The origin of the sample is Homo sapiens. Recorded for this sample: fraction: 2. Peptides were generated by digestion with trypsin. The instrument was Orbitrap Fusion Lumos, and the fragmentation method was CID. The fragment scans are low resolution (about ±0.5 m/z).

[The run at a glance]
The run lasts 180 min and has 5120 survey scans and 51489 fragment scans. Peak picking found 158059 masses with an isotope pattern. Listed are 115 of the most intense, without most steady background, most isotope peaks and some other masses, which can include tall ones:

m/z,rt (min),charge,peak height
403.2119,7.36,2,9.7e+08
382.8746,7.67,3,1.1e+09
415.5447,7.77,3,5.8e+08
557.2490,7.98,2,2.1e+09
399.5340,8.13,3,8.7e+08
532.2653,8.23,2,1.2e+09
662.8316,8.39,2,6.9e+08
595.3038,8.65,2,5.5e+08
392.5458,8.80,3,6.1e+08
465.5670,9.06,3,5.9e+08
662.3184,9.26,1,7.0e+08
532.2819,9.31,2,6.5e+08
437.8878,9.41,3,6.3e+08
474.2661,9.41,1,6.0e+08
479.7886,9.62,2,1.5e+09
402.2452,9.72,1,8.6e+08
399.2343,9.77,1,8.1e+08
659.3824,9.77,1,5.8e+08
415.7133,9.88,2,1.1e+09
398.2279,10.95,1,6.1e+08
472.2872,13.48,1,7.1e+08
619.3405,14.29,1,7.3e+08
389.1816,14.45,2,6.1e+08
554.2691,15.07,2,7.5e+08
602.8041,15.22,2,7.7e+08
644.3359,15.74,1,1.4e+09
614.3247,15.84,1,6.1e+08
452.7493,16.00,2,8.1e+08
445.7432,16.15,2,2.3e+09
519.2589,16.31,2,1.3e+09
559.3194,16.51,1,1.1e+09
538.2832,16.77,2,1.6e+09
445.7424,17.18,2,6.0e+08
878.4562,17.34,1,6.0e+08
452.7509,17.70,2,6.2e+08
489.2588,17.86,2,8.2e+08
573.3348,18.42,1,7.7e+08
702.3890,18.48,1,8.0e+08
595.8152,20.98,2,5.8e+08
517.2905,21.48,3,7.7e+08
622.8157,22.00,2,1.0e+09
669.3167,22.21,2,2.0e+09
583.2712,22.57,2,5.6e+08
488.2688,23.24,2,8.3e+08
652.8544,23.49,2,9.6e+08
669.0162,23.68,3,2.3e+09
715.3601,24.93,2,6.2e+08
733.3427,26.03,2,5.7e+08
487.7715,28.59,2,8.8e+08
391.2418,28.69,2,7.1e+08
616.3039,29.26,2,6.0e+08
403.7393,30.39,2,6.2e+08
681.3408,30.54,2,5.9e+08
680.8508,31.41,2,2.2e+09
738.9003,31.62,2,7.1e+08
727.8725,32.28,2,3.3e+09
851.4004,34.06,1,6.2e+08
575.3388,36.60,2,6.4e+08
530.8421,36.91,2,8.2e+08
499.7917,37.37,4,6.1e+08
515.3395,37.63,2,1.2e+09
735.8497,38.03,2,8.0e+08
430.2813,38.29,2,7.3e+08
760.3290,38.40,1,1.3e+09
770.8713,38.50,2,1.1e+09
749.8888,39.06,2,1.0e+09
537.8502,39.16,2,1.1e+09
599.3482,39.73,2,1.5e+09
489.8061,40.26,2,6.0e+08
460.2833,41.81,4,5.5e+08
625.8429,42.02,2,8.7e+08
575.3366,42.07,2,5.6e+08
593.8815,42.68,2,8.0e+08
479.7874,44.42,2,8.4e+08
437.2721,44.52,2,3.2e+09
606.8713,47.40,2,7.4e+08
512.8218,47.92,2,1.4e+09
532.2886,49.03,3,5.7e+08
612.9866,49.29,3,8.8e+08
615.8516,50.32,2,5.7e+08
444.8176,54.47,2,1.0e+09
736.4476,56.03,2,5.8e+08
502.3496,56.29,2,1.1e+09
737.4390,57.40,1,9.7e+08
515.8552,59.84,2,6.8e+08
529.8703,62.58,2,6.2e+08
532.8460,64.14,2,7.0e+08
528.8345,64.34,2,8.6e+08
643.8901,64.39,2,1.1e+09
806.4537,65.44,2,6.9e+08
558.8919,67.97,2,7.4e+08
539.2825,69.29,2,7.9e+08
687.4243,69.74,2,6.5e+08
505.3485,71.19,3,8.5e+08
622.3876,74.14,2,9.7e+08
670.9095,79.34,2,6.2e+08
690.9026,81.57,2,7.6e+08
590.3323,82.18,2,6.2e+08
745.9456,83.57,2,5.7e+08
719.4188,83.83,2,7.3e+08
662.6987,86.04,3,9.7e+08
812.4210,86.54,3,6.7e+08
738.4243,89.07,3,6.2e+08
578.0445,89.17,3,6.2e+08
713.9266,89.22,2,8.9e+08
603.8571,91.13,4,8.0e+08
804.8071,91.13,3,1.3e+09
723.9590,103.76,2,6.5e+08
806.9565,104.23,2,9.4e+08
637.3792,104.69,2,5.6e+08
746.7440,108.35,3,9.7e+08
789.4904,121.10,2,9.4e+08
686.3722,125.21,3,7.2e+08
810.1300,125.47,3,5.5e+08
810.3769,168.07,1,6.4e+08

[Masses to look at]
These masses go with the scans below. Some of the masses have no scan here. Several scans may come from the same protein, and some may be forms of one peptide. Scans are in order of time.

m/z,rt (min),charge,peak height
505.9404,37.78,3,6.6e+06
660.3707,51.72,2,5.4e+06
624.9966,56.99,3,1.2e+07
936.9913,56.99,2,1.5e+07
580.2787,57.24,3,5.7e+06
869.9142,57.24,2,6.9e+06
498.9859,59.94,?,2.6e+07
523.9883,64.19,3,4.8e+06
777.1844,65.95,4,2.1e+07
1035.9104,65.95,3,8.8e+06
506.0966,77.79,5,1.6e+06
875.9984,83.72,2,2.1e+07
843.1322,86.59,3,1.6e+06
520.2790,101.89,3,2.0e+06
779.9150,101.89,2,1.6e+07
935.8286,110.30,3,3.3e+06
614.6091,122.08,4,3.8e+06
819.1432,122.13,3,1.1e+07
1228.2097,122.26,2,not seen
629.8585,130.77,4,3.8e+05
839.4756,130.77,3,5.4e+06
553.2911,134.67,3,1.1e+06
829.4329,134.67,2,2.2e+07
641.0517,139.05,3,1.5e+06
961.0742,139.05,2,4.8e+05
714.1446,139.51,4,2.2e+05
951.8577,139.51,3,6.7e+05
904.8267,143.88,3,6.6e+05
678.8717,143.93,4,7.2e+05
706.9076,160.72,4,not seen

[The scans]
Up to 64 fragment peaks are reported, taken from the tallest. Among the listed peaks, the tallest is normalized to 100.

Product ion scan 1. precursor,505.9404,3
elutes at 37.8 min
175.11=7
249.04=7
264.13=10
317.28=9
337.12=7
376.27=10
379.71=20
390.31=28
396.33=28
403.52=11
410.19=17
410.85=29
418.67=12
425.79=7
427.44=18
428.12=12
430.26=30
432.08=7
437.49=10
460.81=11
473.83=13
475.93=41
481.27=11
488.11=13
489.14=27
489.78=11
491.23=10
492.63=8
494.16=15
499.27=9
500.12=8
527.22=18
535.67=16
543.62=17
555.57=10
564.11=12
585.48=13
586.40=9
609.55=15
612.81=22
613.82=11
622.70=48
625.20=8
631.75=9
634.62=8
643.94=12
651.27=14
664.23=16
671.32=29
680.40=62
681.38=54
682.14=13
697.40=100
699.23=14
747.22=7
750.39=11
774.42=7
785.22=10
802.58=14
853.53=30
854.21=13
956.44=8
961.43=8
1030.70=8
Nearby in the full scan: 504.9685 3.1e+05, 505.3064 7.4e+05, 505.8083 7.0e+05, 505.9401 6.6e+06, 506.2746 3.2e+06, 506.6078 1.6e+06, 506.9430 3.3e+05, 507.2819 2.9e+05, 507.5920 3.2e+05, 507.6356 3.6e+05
Assignment: (tmt)-C(cam)LC(cam)RPGLTGPR
Certainty: likely, 80%
From: Laminin subunit beta-3 (LAMB3, Q13751), if the peptide is right
Interpreted peaks: 175.11 y1; 430.26 y4; 697.40 y7; 853.53 y8; 427.44 y8^2; 564.11 y10^2; 390.31 b1; 410.19 b4^2; 622.70 b9^2; 671.32 b10^2; 680.40 y7-NH3; 956.44 b6-NH3; 585.48 b8-H2O^2

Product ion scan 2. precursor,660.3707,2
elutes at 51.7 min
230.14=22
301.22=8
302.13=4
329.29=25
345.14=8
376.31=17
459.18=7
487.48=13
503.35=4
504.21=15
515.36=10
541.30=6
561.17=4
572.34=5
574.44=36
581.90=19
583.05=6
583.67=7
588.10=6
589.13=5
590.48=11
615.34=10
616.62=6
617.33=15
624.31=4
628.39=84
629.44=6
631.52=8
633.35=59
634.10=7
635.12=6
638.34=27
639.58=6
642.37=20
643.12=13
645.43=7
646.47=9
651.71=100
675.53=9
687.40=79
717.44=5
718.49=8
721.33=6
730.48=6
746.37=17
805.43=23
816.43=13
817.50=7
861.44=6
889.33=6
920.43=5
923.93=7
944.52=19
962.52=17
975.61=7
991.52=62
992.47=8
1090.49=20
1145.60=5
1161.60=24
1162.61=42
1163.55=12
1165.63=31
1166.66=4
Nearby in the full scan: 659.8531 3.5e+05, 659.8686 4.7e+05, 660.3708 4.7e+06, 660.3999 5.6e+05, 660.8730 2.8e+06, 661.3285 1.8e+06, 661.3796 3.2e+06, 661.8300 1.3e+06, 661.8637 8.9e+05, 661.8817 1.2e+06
Assignment: (tmt)-VWGDEQK(tmt)
Certainty: confident, 99%
From: Gap junction beta-3 protein (GJB3, O75712)
Interpreted peaks: 376.31 y1; 504.21 y2; 633.35 y3; 805.43 y5; 991.52 y6; 329.29 b1; 515.36 b2; 572.34 b3; 687.40 b4; 816.43 b5; 944.52 b6; 615.34 y3-H2O; 730.48 y4-H2O; 301.22 a1; 487.48 a2 or y6-H2O^2; 651.71 p-H2O^2; 817.50 b5 13C; 992.47 y6 13C

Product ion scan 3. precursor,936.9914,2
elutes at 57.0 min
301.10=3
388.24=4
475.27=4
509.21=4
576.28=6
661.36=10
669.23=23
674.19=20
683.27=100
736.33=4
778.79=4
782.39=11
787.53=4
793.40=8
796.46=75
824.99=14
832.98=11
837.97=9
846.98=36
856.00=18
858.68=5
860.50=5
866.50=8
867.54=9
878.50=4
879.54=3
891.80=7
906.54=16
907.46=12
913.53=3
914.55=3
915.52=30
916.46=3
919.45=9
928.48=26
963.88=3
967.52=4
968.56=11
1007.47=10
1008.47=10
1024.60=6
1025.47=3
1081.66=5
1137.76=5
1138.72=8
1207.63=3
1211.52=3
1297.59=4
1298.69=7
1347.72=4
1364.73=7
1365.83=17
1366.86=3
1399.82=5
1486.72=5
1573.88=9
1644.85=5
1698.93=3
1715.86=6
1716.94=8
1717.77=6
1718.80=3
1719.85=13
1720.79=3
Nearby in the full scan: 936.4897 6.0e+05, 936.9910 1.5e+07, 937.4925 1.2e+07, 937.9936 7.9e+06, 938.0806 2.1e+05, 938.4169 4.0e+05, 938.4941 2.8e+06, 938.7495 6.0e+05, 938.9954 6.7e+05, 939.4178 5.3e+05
Assignment: (tmt)-ASSTC(cam)GLTK(tmt)PETY
Certainty: confident, 99%
From: Laminin subunit beta-3 (LAMB3, Q13751)
Interpreted peaks: 509.21 y4; 866.50 y5; 967.52 y6; 1137.76 y8; 1297.59 y9; 301.10 b1; 388.24 b2; 475.27 b3; 576.28 b4; 736.33 b5; 793.40 b6; 906.54 b7; 1007.47 b8; 1364.73 b9; 683.27 b9^2; 1347.72 b9-NH3; 1573.88 b11-NH3; 878.50 a7

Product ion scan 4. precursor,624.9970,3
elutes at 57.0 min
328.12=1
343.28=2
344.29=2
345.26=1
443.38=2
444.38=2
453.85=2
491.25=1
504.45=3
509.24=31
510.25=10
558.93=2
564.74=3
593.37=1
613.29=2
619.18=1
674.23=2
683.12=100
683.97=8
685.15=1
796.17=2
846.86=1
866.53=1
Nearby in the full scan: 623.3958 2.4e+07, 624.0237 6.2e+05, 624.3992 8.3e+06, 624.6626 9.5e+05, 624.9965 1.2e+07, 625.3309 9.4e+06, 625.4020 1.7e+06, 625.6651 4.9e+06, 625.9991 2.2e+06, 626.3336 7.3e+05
Assignment: (tmt)-ASSTC(cam)GLTK(tmt)PETY
Certainty: probable, 85%
From: Laminin subunit beta-3 (LAMB3, Q13751)
Interpreted peaks: 509.24 y4; 504.45 b8^2; 683.12 b9^2; 510.25 y4 13C

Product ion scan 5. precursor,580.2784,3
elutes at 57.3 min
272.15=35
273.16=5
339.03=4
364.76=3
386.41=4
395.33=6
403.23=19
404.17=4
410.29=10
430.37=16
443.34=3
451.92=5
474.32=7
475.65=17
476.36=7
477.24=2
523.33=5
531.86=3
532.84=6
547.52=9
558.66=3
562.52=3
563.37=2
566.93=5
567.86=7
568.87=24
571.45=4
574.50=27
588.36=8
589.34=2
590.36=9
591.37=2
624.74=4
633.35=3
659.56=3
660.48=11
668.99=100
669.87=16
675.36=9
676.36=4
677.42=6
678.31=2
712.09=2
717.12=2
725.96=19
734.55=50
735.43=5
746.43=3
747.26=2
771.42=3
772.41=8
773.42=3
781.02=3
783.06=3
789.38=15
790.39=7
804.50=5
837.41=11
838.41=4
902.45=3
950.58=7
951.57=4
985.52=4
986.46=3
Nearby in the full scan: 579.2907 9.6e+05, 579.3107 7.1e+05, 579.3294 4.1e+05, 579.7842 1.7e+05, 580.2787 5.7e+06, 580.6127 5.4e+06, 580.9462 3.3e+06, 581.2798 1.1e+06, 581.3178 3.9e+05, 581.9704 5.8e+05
Assignment: (tmt)-SC(cam)ISC(cam)LNSNAMPR
Certainty: confident, 99%
From: Peptidyl-tRNA hydrolase (PTRH1, Q86Y79)
Interpreted peaks: 272.15 y2; 403.23 y3; 474.32 y4; 588.36 y5; 675.36 y6; 789.38 y7; 395.33 y7^2; 902.45 y8; 451.92 y8^2; 531.86 y9^2; 590.36 b3; 677.42 b4; 837.41 b5; 950.58 b6; 475.65 b6^2; 633.35 b9^2; 668.99 b10^2; 734.55 b11^2; 772.41 y7-NH3; 574.50 p-H2O^3; 404.17 y3 13C; 589.34 y5 13C; 591.37 b3 13C; 676.36 y6 13C; 678.31 b4 13C; 773.42 y7-NH3 13C; 790.39 y7 13C; 838.41 b5 13C; 951.57 b6 13C

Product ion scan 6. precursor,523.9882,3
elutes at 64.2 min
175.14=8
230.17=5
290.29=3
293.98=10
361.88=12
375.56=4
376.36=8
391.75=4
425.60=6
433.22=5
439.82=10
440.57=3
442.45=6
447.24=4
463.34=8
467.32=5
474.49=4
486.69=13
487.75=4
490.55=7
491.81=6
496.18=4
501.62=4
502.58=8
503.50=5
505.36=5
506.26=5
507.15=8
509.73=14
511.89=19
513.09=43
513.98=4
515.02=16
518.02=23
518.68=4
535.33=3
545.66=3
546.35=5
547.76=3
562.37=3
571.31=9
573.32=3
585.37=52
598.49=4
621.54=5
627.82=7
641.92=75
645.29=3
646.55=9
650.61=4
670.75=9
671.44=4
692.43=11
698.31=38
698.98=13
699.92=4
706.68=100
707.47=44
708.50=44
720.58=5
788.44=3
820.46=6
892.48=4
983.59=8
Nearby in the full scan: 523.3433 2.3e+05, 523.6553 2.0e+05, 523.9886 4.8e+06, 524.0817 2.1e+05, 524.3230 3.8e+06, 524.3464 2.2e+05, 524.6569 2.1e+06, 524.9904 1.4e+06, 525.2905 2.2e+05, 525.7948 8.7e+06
Assignment: (tmt)-K(tmt)YQGSFILR
Certainty: probable, 85%
From: Nondiscriminating glutamyl-tRNA synthetase EARS2, mitochondrial (EARS2, Q5JPH6)
Interpreted peaks: 175.14 y1; 692.43 y6; 820.46 y7; 983.59 y8; 439.82 b3^2; 511.89 b5^2; 585.37 b6^2; 641.92 b7^2; 698.31 b8^2; 518.02 p-H2O^3

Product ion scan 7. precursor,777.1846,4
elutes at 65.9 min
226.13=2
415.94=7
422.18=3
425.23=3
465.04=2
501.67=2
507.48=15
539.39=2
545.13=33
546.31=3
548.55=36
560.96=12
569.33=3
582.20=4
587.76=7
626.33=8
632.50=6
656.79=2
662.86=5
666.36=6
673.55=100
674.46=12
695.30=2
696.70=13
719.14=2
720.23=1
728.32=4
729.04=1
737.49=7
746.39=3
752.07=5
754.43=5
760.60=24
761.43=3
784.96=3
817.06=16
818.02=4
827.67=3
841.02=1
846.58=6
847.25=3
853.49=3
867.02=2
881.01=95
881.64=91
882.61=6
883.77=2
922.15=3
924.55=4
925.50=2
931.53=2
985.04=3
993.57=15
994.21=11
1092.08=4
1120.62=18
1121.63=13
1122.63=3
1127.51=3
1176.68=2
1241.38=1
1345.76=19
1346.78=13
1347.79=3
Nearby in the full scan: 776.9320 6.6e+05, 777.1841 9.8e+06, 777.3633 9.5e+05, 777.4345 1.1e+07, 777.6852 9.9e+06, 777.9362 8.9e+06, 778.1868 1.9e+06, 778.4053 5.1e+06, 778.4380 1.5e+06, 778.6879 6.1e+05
Assignment: (tmt)-NK(tmt)EPPAPAQQLQPQPVAVQGPEPAR
Certainty: confident, 99%
From: Putative divalent cation/proton antiporter TMEM165 (TMEM165, Q9HC07)
Interpreted peaks: 569.33 y5; 626.33 y6; 754.43 y7; 853.49 y8; 924.55 y9; 1120.62 y11; 560.96 y11^2; 1345.76 y13; 922.15 y17^2; 415.94 b3^2; 548.55 b6^2; 632.50 b8^2; 696.70 b9^2; 760.60 b10^2; 817.06 b11^2; 881.01 b12^2; 993.57 b14^2; 1176.68 b18^2; 673.55 y13^2 or a2; 925.50 y9 13C; 1121.63 y11 13C; 1346.78 y13 13C

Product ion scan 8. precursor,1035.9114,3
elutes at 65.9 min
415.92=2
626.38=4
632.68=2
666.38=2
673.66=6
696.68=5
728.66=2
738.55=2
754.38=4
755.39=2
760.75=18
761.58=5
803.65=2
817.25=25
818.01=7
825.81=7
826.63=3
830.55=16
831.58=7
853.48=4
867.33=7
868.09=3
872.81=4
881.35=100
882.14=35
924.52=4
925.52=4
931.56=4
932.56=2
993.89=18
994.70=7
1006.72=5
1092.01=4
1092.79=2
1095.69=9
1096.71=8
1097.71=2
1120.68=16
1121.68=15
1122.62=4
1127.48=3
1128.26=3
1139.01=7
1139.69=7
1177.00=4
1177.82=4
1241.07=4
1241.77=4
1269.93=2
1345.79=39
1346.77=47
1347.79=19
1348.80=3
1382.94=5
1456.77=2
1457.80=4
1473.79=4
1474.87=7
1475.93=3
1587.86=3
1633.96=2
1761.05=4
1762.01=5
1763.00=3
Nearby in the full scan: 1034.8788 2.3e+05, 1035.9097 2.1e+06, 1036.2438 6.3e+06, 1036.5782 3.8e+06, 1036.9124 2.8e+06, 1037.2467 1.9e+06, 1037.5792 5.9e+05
The same neutral mass as scan 7, at another charge and at about the same time. The peaks in common include scan 7's b14^2, b18^2, y6, y7, y8, y9, y11 and y13.
Assignment: (tmt)-NK(tmt)EPPAPAQQLQPQPVAVQGPEPAR
Certainty: confident, 99%
From: Putative divalent cation/proton antiporter TMEM165 (TMEM165, Q9HC07)
Interpreted peaks: 626.38 y6; 754.38 y7; 853.48 y8; 924.52 y9; 1120.68 y11; 1345.79 y13; 1473.79 y14; 830.55 b3; 415.92 b3^2; 1095.69 b6; 696.68 b9^2; 760.75 b10^2; 817.25 b11^2; 1761.05 b12; 881.35 b12^2; 993.89 b14^2; 1177.00 b18^2; 755.39 y7 13C; 831.58 b3 13C

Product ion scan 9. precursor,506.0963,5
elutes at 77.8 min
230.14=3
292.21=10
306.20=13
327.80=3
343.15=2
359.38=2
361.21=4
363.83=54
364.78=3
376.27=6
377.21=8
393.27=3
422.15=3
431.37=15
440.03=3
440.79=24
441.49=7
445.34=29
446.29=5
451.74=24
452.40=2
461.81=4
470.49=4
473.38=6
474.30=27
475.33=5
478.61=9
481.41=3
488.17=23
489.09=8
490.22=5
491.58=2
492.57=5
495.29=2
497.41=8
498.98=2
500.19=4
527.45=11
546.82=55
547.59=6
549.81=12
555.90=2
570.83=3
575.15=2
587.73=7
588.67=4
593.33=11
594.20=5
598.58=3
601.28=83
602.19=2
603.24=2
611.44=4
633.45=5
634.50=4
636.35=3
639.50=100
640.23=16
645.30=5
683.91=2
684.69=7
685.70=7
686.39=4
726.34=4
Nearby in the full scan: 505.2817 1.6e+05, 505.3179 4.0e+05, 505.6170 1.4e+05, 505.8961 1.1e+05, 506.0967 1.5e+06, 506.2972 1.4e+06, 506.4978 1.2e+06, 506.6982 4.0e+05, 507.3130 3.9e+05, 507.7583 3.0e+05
Assignment: (tmt)-MLHDYIGDK(tmt)DFK(tmt)K(tmt)
Certainty: confident, 99%
From: Puromycin-sensitive aminopeptidase (NPEPPS, P55786) (or a close relative)
Interpreted peaks: 376.27 y1; 440.79 y3^2; 546.82 y8^3; 601.28 y9^3; 639.50 y10^3; 361.21 b1; 474.30 b2; 611.44 b3; 306.20 b3^2; 726.34 b4; 363.83 b4^2; 445.34 b5^2; 549.81 b10^3; 593.33 b3-H2O; 475.33 b2 13C; 594.20 b3-H2O 13C

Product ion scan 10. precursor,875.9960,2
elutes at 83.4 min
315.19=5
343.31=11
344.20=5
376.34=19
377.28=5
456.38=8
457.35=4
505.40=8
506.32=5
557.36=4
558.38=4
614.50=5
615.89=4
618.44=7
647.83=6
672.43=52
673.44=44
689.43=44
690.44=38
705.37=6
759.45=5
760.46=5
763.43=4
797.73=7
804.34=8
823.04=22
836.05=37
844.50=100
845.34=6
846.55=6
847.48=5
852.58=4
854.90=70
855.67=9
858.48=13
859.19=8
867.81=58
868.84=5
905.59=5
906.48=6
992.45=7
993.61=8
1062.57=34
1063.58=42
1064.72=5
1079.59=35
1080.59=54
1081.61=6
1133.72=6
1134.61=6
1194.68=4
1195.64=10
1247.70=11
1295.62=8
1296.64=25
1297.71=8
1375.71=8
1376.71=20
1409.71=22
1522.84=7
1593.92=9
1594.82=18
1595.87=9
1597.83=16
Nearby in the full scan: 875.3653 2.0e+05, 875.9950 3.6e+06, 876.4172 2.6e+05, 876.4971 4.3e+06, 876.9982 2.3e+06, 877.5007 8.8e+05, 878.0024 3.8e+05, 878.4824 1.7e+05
Assignment: (tmt)-LLTDSSTDALEK(tmt)
Certainty: confident, 99%
From: Probable helicase senataxin (SETX, Q7Z333)
Interpreted peaks: 376.34 y1; 505.40 y2; 618.44 y3; 689.43 y4; 804.34 y5; 905.59 y6; 992.45 y7; 1079.59 y8; 1194.68 y9; 1295.62 y10; 343.31 b1; 456.38 b2; 557.36 b3; 672.43 b4; 759.45 b5; 1062.57 b8; 1133.72 b9; 1375.71 b11; 315.19 a1; 867.81 p-NH3^2; 377.28 y1 13C

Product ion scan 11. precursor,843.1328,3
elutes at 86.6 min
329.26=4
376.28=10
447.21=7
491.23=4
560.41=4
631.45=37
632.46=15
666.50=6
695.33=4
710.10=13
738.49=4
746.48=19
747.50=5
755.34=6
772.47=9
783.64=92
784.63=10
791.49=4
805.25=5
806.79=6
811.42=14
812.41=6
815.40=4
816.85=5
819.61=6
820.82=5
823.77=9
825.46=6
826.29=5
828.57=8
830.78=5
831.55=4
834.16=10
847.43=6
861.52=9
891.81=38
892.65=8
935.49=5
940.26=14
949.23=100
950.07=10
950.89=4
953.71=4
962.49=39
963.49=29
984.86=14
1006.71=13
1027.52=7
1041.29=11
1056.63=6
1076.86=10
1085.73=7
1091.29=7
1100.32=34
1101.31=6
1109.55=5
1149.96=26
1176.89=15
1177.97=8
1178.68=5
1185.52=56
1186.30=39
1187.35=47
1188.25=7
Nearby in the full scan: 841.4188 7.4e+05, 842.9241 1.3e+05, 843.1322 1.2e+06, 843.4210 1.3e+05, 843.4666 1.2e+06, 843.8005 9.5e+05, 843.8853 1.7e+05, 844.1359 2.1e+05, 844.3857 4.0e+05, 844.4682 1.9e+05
Assignment: (tmt)-VSTSNEDFSLK(tmt)DDALAK(tmt)
Certainty: confident, 99%
From: Probable helicase senataxin (SETX, Q7Z333)
Interpreted peaks: 376.28 y1; 447.21 y2; 560.41 y3; 631.45 y4; 746.48 y5; 861.52 y6; 666.50 y8^2; 710.10 y9^2; 783.64 y10^2; 1056.63 y15^2; 1100.32 y16^2; 329.26 b1; 847.43 b6; 1109.55 b8; 834.16 b11^2; 891.81 b12^2; 949.23 b13^2; 984.86 b14^2; 1041.29 b15^2; 1076.86 b16^2; 940.26 b13-H2O^2; 962.49 b7 or y13^2; 632.46 y4 13C; 747.50 y5 13C

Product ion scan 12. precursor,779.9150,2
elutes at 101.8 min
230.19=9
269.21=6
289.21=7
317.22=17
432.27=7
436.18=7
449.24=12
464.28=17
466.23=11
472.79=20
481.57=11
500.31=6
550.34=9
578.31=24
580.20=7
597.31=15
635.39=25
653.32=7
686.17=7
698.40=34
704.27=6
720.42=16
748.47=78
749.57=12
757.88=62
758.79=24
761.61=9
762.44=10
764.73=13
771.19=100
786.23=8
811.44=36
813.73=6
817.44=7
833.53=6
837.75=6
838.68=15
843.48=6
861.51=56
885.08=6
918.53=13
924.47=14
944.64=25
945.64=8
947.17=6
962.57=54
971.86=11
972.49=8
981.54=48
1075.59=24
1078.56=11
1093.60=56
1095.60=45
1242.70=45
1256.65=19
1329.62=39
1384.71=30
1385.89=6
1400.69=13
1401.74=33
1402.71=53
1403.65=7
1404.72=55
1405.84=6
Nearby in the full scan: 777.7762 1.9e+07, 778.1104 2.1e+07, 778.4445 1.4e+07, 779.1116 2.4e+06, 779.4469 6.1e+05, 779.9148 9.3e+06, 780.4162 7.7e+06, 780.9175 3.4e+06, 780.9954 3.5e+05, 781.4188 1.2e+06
Assignment: (tmt)-SFNGLLTMYQR
Certainty: confident, 99%
From: Laminin subunit beta-3 (LAMB3, Q13751)
Interpreted peaks: 466.23 y3; 597.31 y4; 698.40 y5; 811.44 y6; 924.47 y7; 981.54 y8; 1095.60 y9; 1242.70 y10; 317.22 b1; 464.28 b2; 578.31 b3; 635.39 b4; 748.47 b5; 861.51 b6; 962.57 b7; 1093.60 b8; 1256.65 b9; 1384.71 b10; 449.24 y3-NH3; 580.20 y4-NH3; 1078.56 y9-NH3; 843.48 b6-H2O; 944.64 b7-H2O; 1075.59 b8-H2O; 289.21 a1; 436.18 a2; 550.34 a3; 720.42 a5; 833.53 a6; 771.19 p-H2O^2; 749.57 b5 13C; 1385.89 b10 13C

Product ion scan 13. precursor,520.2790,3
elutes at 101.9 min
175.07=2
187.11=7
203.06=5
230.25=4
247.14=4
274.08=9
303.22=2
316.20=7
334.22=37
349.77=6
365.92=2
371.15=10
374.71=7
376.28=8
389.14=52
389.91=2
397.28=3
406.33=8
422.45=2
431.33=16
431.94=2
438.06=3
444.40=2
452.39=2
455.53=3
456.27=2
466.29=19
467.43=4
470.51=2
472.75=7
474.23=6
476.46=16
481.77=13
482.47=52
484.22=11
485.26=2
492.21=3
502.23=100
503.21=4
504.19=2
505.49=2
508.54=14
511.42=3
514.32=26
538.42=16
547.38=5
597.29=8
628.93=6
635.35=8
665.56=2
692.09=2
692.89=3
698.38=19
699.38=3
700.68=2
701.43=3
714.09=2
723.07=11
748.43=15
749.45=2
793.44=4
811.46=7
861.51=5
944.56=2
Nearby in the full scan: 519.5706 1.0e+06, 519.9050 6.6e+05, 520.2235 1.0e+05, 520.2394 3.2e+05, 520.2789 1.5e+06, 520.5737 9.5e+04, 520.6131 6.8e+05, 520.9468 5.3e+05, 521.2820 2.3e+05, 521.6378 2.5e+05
Same neutral mass as scan 12, in a different charge state and at about the same time. Shared peaks include scan 12's b4, b5, b6, y3, y4, y5 and y6.
Assignment: (tmt)-SFNGLLTMYQR
Certainty: confident, 99%
From: Laminin subunit beta-3 (LAMB3, Q13751)
Interpreted peaks: 303.22 y2; 466.29 y3; 597.29 y4; 698.38 y5; 349.77 y5^2; 811.46 y6; 406.33 y6^2; 635.35 b4; 748.43 b5; 374.71 b5^2; 861.51 b6; 431.33 b6^2; 481.77 b7^2; 547.38 b8^2; 628.93 b9^2; 692.89 b10^2; 793.44 y6-H2O; 944.56 b7-H2O; 472.75 b7-H2O^2; 538.42 b8-H2O^2; 514.32 p-H2O^3; 467.43 y3 13C; 699.38 y5 13C; 749.45 b5 13C

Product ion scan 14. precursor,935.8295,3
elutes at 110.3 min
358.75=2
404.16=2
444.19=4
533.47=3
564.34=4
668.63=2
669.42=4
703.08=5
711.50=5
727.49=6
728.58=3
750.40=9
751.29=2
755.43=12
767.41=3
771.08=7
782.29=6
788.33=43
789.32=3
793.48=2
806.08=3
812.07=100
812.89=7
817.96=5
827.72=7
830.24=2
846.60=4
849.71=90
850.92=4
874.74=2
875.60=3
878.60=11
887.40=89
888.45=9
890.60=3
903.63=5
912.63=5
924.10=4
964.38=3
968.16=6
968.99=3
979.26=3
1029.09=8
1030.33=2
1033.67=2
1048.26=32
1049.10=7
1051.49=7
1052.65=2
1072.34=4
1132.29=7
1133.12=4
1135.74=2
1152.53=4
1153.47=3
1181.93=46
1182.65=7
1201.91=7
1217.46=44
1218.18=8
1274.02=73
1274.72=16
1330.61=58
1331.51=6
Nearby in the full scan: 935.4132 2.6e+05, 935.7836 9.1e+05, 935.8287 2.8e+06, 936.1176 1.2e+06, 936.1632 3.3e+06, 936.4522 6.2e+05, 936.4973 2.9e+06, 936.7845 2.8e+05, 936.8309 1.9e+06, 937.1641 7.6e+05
Assignment: (tmt)-EK(tmt)FTTPIEETGGEGC(cam)PAVALIQ
Certainty: confident, 99%
From: Tumor necrosis factor receptor superfamily member 12A (TNFRSF12A, Q9NP84)
Interpreted peaks: 444.19 y4; 711.50 y7; 968.16 b14^2; 1048.26 b15^2; 1132.29 b17^2; 1181.93 b18^2; 1217.46 b19^2; 1274.02 b20^2; 1330.61 b21^2

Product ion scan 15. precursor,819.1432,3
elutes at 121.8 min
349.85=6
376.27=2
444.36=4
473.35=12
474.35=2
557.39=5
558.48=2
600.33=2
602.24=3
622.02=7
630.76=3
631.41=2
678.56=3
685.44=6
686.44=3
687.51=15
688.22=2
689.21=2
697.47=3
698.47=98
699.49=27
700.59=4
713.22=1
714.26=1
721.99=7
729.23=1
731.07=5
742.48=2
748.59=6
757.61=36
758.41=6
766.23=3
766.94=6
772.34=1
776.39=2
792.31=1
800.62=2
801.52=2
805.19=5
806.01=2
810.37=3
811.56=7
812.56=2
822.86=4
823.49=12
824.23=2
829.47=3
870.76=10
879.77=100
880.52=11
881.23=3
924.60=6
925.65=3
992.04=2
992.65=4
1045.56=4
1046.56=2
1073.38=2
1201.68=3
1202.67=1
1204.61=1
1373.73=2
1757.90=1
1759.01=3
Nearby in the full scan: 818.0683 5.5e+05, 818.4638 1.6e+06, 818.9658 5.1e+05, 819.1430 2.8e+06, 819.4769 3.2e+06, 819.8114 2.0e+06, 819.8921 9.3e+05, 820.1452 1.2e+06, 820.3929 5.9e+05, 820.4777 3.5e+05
Assignment: (tmt)-TILQGSSEGTGLSALLPQPK(tmt)
Certainty: confident, 99%
From: Proline-rich protein PRCC (PRCC, Q92733)
Interpreted peaks: 376.27 y1; 473.35 y2; 698.47 y4; 349.85 y4^2; 811.56 y5; 924.60 y6; 444.36 b2; 557.39 b3; 685.44 b4; 742.48 b5; 829.47 b6; 1045.56 b8; 602.24 b10^2; 630.76 b11^2; 1373.73 b12; 687.51 b12^2; 731.07 b13^2; 1757.90 b16; 879.77 b16^2; 992.04 b18^2; 622.02 b11-H2O^2; 678.56 b12-H2O^2; 721.99 b13-H2O^2; 757.61 b14-H2O^2; 870.76 b16-H2O^2; 801.52 a6; 474.35 y2 13C; 558.48 b3 13C; 686.44 b4 13C; 699.49 y4 13C; 925.65 y6 13C; 1046.56 b8 13C

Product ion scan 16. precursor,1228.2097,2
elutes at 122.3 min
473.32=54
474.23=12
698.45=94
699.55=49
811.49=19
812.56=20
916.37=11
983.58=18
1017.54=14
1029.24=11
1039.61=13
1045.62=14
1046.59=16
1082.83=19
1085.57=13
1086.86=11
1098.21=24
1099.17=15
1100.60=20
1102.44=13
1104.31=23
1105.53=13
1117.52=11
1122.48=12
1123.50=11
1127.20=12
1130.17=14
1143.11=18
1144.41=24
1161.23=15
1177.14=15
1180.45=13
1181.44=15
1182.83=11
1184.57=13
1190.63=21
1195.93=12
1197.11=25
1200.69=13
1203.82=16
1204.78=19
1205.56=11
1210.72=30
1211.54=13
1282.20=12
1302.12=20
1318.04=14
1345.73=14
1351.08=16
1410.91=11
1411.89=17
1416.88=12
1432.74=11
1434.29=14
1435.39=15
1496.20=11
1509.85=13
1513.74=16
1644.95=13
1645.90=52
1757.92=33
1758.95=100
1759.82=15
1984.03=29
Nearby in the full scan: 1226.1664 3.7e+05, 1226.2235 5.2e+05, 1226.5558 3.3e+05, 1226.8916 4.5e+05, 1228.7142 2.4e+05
The same neutral mass as scan 15, at another charge and at about the same time. Shared peaks include that scan's b8, b16, y2 and y4.
Assignment: (tmt)-TILQGSSEGTGLSALLPQPK(tmt)
Certainty: probable, 90%
From: Proline-rich protein PRCC (PRCC, Q92733)
Interpreted peaks: 473.32 y2; 698.45 y4; 1410.91 y12; 1045.62 b8; 1644.95 b15; 1757.92 b16; 812.56 b6-NH3; 1085.57 b9-NH3; 1513.74 b14-H2O; 1017.54 a8; 1345.73 a12; 1432.74 a13; 811.49 y5 or b6-H2O; 474.23 y2 13C; 699.55 y4 13C

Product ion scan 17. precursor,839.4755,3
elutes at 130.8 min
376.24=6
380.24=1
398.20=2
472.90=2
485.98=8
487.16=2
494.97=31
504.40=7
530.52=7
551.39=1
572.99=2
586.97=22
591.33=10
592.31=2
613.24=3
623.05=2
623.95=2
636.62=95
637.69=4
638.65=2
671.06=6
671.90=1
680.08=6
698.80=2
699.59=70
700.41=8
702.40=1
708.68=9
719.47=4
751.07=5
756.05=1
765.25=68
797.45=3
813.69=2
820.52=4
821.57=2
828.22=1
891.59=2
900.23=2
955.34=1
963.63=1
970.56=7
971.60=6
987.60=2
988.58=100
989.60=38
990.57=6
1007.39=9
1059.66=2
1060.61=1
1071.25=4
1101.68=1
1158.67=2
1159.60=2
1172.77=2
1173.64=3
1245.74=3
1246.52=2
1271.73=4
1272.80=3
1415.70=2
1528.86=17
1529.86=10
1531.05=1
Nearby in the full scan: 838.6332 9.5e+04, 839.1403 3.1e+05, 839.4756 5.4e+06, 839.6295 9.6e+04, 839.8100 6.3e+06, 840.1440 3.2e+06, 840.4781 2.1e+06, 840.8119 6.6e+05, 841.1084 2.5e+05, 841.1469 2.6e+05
Assignment: (tmt)-VQLNLM(ox)DLVSGIPATQSQK(tmt)
Certainty: confident, 99%
From: Laminin subunit beta-3 (LAMB3, Q13751)
Interpreted peaks: 376.24 y1; 504.40 y2; 591.33 y3; 719.47 y4; 820.52 y5; 891.59 y6; 988.58 y7; 494.97 y7^2; 1101.68 y8; 1158.67 y9; 1245.74 y10; 797.45 b5; 1059.66 b7; 1172.77 b8; 586.97 b8^2; 1271.73 b9; 636.62 b9^2; 680.08 b10^2; 708.68 b11^2; 1528.86 b12; 765.25 b12^2; 1007.39 b17^2; 1071.25 b18^2; 970.56 y7-H2O; 671.06 b10-H2O^2; 699.59 b11-H2O^2; 592.31 y3 13C; 821.57 y5 13C; 989.60 y7 13C; 1060.61 b7 13C; 1159.60 y9 13C; 1272.80 b9 13C; 1529.86 b12 13C

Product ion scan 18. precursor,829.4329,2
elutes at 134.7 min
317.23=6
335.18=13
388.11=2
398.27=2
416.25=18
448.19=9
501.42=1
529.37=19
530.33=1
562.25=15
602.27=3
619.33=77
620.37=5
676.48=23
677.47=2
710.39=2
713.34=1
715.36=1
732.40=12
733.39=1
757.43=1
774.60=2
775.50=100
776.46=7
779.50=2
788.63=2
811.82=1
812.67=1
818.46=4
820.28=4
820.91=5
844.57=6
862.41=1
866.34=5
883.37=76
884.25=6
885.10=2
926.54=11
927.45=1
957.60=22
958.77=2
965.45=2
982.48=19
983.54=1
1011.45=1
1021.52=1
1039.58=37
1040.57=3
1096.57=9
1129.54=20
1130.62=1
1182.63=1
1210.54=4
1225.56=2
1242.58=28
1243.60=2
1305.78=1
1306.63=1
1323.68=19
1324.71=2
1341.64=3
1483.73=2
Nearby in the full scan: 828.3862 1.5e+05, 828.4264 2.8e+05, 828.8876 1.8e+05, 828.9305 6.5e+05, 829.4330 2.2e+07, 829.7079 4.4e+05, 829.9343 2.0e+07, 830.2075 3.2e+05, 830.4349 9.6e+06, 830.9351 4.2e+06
Assignment: (tmt)-SVLFVC(triox)LGNIC(cam)R
Certainty: probable, 90%
From: Low molecular weight phosphotyrosine protein phosphatase (ACP1, P24666)
Interpreted peaks: 335.18 y2; 448.19 y3; 562.25 y4; 619.33 y5; 732.40 y6; 883.37 y7; 982.48 y8; 1129.54 y9; 1242.58 y10; 1341.64 y11; 317.23 b1; 416.25 b2; 529.37 b3; 676.48 b4; 775.50 b5; 926.54 b6; 1039.58 b7; 1096.57 b8; 1210.54 b9; 1323.68 b10; 1483.73 b11; 602.27 y5-NH3; 866.34 y7-NH3; 1225.56 y10-NH3; 1021.52 b7-H2O; 501.42 a3; 530.33 b3 13C; 620.37 y5 13C; 677.47 b4 13C; 733.39 y6 13C; 776.46 b5 13C; 884.25 y7 13C; 927.45 b6 13C; 983.54 y8 13C; 1040.57 b7 13C; 1130.62 y9 13C; 1243.60 y10 13C

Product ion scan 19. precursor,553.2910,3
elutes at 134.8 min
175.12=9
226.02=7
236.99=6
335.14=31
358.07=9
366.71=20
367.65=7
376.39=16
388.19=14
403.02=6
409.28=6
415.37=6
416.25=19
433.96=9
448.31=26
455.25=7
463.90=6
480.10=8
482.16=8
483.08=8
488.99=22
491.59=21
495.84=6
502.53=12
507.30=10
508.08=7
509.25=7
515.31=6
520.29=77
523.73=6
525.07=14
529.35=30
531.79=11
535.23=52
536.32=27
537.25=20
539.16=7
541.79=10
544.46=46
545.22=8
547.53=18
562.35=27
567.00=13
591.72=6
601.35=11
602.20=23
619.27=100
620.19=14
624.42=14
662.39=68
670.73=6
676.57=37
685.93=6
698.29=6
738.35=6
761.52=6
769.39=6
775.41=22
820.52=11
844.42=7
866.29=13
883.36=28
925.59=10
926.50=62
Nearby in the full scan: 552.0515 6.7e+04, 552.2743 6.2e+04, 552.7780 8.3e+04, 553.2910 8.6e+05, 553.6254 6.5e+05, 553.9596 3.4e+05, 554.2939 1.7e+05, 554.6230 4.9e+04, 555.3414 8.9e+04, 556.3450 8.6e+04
The same neutral mass as scan 18, at another charge and at about the same time. The peaks in common include that scan's b4, b5, b6, y2, y3, y4, y5 and y7.
Assignment: (tmt)-SVLFVC(triox)LGNIC(cam)R
Certainty: probable, 90%
From: Low molecular weight phosphotyrosine protein phosphatase (ACP1, P24666)
Interpreted peaks: 175.12 y1; 335.14 y2; 448.31 y3; 562.35 y4; 619.27 y5; 366.71 y6^2; 883.36 y7; 491.59 y8^2; 416.25 b2; 529.35 b3; 676.57 b4; 775.41 b5; 926.50 b6; 463.90 b6^2; 520.29 b7^2; 662.39 b10^2; 601.35 y5-H2O; 388.19 a2 or b5^2; 547.53 p-H2O^3; 620.19 y5 13C

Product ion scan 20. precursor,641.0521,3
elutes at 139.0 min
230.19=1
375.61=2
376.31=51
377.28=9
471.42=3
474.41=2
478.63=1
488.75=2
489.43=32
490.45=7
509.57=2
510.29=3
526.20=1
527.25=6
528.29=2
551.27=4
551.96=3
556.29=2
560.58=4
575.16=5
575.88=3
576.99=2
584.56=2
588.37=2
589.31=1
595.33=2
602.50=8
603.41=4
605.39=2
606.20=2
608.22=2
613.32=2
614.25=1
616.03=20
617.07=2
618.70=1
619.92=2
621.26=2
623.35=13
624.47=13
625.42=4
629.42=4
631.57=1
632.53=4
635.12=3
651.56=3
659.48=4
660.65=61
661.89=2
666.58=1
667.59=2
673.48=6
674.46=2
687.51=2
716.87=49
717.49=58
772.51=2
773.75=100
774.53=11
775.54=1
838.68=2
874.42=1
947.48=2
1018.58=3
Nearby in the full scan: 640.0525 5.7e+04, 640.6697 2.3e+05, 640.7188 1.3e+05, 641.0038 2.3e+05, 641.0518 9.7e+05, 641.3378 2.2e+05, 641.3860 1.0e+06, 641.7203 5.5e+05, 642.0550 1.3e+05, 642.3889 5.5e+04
Assignment: (tmt)-LELYAQATEALLK(tmt)
Certainty: confident, 99%
From: Nondiscriminating glutamyl-tRNA synthetase EARS2, mitochondrial (EARS2, Q5JPH6)
Interpreted peaks: 376.31 y1; 489.43 y2; 602.50 y3; 673.48 y4; 474.41 b6^2; 1018.58 b7; 560.58 b8^2; 660.65 b10^2; 716.87 b11^2; 773.75 b12^2; 471.42 y2-H2O; 616.03 b9-H2O^2; 651.56 b10-H2O^2; 377.28 y1 13C; 490.45 y2 13C; 603.41 y3 13C; 674.46 y4 13C

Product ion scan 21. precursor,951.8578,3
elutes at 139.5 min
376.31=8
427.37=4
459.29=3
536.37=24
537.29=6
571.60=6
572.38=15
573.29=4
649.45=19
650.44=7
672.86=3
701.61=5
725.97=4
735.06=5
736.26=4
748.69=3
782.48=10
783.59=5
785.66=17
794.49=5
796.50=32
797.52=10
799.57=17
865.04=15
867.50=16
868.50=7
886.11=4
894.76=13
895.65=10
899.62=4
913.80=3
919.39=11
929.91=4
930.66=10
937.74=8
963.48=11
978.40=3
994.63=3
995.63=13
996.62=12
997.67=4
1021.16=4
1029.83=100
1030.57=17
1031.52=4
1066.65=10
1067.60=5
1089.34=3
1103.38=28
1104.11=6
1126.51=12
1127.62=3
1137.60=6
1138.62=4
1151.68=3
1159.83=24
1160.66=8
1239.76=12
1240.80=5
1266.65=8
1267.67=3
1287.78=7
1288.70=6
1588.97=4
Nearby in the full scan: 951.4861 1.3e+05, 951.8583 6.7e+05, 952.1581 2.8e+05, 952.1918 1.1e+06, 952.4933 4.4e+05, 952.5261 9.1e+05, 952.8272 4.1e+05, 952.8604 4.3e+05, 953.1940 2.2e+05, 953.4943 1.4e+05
Assignment: (tmt)-TQIPILTYQGGSVEAAQAFLC(cam)K(tmt)
Certainty: confident, 99%
From: D-glutamate cyclase, mitochondrial (DGLUCY, Q7Z3D6)
Interpreted peaks: 376.31 y1; 536.37 y2; 649.45 y3; 796.50 y4; 867.50 y5; 995.63 y6; 1066.65 y7; 1137.60 y8; 1266.65 y9; 459.29 b2; 572.38 b3; 782.48 b5; 1287.78 b9; 701.61 b11^2; 794.49 b13^2; 894.76 b15^2; 1029.83 b18^2; 1103.38 b19^2; 1239.76 b21^2; 785.66 b13-H2O^2; 1159.83 b8 or b20^2; 537.29 y2 13C; 573.29 b3 13C; 650.44 y3 13C; 783.59 b5 13C; 797.52 y4 13C; 868.50 y5 13C; 1067.60 y7 13C; 1138.62 y8 13C; 1267.67 y9 13C; 1288.70 b9 13C

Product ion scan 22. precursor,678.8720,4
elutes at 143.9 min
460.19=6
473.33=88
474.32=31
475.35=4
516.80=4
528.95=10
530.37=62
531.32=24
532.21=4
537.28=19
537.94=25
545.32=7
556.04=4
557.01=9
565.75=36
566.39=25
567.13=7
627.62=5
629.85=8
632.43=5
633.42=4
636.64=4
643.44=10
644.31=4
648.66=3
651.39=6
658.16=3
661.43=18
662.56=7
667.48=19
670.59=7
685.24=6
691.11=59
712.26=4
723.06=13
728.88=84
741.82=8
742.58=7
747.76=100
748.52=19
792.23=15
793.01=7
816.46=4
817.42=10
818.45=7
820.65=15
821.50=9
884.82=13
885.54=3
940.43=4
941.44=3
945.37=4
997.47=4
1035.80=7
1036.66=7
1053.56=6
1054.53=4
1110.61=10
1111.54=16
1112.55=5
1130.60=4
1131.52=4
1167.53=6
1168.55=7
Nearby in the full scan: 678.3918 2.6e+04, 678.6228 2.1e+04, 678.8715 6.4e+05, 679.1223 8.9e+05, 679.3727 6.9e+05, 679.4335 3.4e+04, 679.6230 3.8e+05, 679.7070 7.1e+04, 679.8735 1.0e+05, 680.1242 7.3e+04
Assignment: (tmt)-MALSGQQQGPPVAEMMLALGPK(tmt)
Certainty: probable, 90%
From: Nondiscriminating glutamyl-tRNA synthetase EARS2, mitochondrial (EARS2, Q5JPH6)
Interpreted peaks: 473.33 y2; 530.37 y3; 643.44 y4; 792.23 y13^2; 820.65 y14^2; 884.82 y15^2; 632.43 b4; 817.42 b6; 945.37 b7; 537.28 b8^2; 1130.60 b9; 747.76 b13^2; 1111.54 b20-H2O^2; 661.43 a5; 474.32 y2 13C; 531.32 y3 13C; 644.31 y4 13C; 818.45 b6 13C

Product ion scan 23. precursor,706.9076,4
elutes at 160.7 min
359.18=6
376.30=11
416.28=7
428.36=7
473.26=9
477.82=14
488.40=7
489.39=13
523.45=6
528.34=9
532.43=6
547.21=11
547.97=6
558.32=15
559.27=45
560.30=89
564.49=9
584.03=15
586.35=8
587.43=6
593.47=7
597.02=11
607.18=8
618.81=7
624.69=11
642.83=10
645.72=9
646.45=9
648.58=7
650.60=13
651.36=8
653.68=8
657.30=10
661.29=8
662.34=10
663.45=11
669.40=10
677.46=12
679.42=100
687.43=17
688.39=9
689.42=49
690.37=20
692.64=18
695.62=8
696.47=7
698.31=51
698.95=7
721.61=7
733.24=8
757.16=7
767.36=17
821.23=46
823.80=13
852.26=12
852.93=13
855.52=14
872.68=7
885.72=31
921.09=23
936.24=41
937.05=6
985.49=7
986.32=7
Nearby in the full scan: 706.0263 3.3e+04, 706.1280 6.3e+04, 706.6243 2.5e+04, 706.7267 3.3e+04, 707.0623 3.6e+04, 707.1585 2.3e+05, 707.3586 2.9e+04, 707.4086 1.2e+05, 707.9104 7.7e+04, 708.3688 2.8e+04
Assignment: (tmt)-AVLSSPAVTEQEVAQVASAILSLRR
Certainty: probable, 90%
From: Laminin subunit beta-3 (LAMB3, Q13751)
Interpreted peaks: 642.83 y12^2; 692.64 y13^2; 757.16 y14^2; 821.23 y15^2; 885.72 y16^2; 936.24 y17^2; 624.69 y17^3; 985.49 y18^2; 687.43 b5; 855.52 b7; 721.61 b12^2; 669.40 b5-H2O; 688.39 b5 13C

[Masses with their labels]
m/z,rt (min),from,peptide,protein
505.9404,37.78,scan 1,(tmt)-C(cam)LC(cam)RPGLTGPR (uncertain),"LAMB3, if the peptide is right"
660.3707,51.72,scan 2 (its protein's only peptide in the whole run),(tmt)-VWGDEQK(tmt),GJB3 (rests on one peptide)
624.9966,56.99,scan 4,(tmt)-ASSTC(cam)GLTK(tmt)PETY,LAMB3
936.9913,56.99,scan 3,(tmt)-ASSTC(cam)GLTK(tmt)PETY,LAMB3
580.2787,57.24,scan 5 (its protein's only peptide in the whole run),(tmt)-SC(cam)ISC(cam)LNSNAMPR,PTRH1 (rests on one peptide)
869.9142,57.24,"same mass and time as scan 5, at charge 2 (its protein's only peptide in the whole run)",(tmt)-SC(cam)ISC(cam)LNSNAMPR,PTRH1 (rests on one peptide)
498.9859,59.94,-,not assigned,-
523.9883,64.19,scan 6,(tmt)-K(tmt)YQGSFILR,EARS2
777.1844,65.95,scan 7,(tmt)-NK(tmt)EPPAPAQQLQPQPVAVQGPEPAR,TMEM165
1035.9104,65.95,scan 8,(tmt)-NK(tmt)EPPAPAQQLQPQPVAVQGPEPAR,TMEM165
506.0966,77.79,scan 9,(tmt)-MLHDYIGDK(tmt)DFK(tmt)K(tmt),NPEPPS (or a close relative)
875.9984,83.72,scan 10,(tmt)-LLTDSSTDALEK(tmt),SETX
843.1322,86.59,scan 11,(tmt)-VSTSNEDFSLK(tmt)DDALAK(tmt),SETX
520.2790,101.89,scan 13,(tmt)-SFNGLLTMYQR,LAMB3
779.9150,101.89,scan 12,(tmt)-SFNGLLTMYQR,LAMB3
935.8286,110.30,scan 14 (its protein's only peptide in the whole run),(tmt)-EK(tmt)FTTPIEETGGEGC(cam)PAVALIQ,TNFRSF12A (rests on one peptide)
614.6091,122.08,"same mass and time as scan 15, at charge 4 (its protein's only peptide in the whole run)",(tmt)-TILQGSSEGTGLSALLPQPK(tmt),PRCC (rests on one peptide)
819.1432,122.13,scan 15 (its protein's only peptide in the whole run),(tmt)-TILQGSSEGTGLSALLPQPK(tmt),PRCC (rests on one peptide)
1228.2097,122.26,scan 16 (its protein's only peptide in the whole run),(tmt)-TILQGSSEGTGLSALLPQPK(tmt),PRCC (rests on one peptide)
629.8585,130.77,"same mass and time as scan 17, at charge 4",(tmt)-VQLNLM(ox)DLVSGIPATQSQK(tmt),LAMB3
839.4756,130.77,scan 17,(tmt)-VQLNLM(ox)DLVSGIPATQSQK(tmt),LAMB3
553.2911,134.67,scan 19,(tmt)-SVLFVC(triox)LGNIC(cam)R,ACP1
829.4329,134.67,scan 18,(tmt)-SVLFVC(triox)LGNIC(cam)R,ACP1
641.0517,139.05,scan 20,(tmt)-LELYAQATEALLK(tmt),EARS2
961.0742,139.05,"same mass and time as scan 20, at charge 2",(tmt)-LELYAQATEALLK(tmt),EARS2
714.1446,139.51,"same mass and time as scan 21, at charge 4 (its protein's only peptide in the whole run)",(tmt)-TQIPILTYQGGSVEAAQAFLC(cam)K(tmt),DGLUCY (rests on one peptide)
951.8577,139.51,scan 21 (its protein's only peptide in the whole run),(tmt)-TQIPILTYQGGSVEAAQAFLC(cam)K(tmt),DGLUCY (rests on one peptide)
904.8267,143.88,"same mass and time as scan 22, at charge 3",(tmt)-MALSGQQQGPPVAEMMLALGPK(tmt),EARS2
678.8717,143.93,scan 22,(tmt)-MALSGQQQGPPVAEMMLALGPK(tmt),EARS2
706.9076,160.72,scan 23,(tmt)-AVLSSPAVTEQEVAQVASAILSLRR,LAMB3

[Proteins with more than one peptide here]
- Scans 3, 4, 12, 13, 17 and 23: 4 peptides of Laminin subunit beta-3 (LAMB3, Q13751). These scans cover residues 43-55, 189-207, 636-660 and 688-698 of its 1172 residues. Scan 1 may belong here too.
- Scans 6, 20 and 22: 3 peptides of Nondiscriminating glutamyl-tRNA synthetase EARS2, mitochondrial (EARS2, Q5JPH6). These scans cover residues 66-74, 121-133 and 490-511 of its 523 residues.
- Scans 10 and 11: 2 peptides of Probable helicase senataxin (SETX, Q7Z333). These scans cover residues 746-774 of its 2677 residues.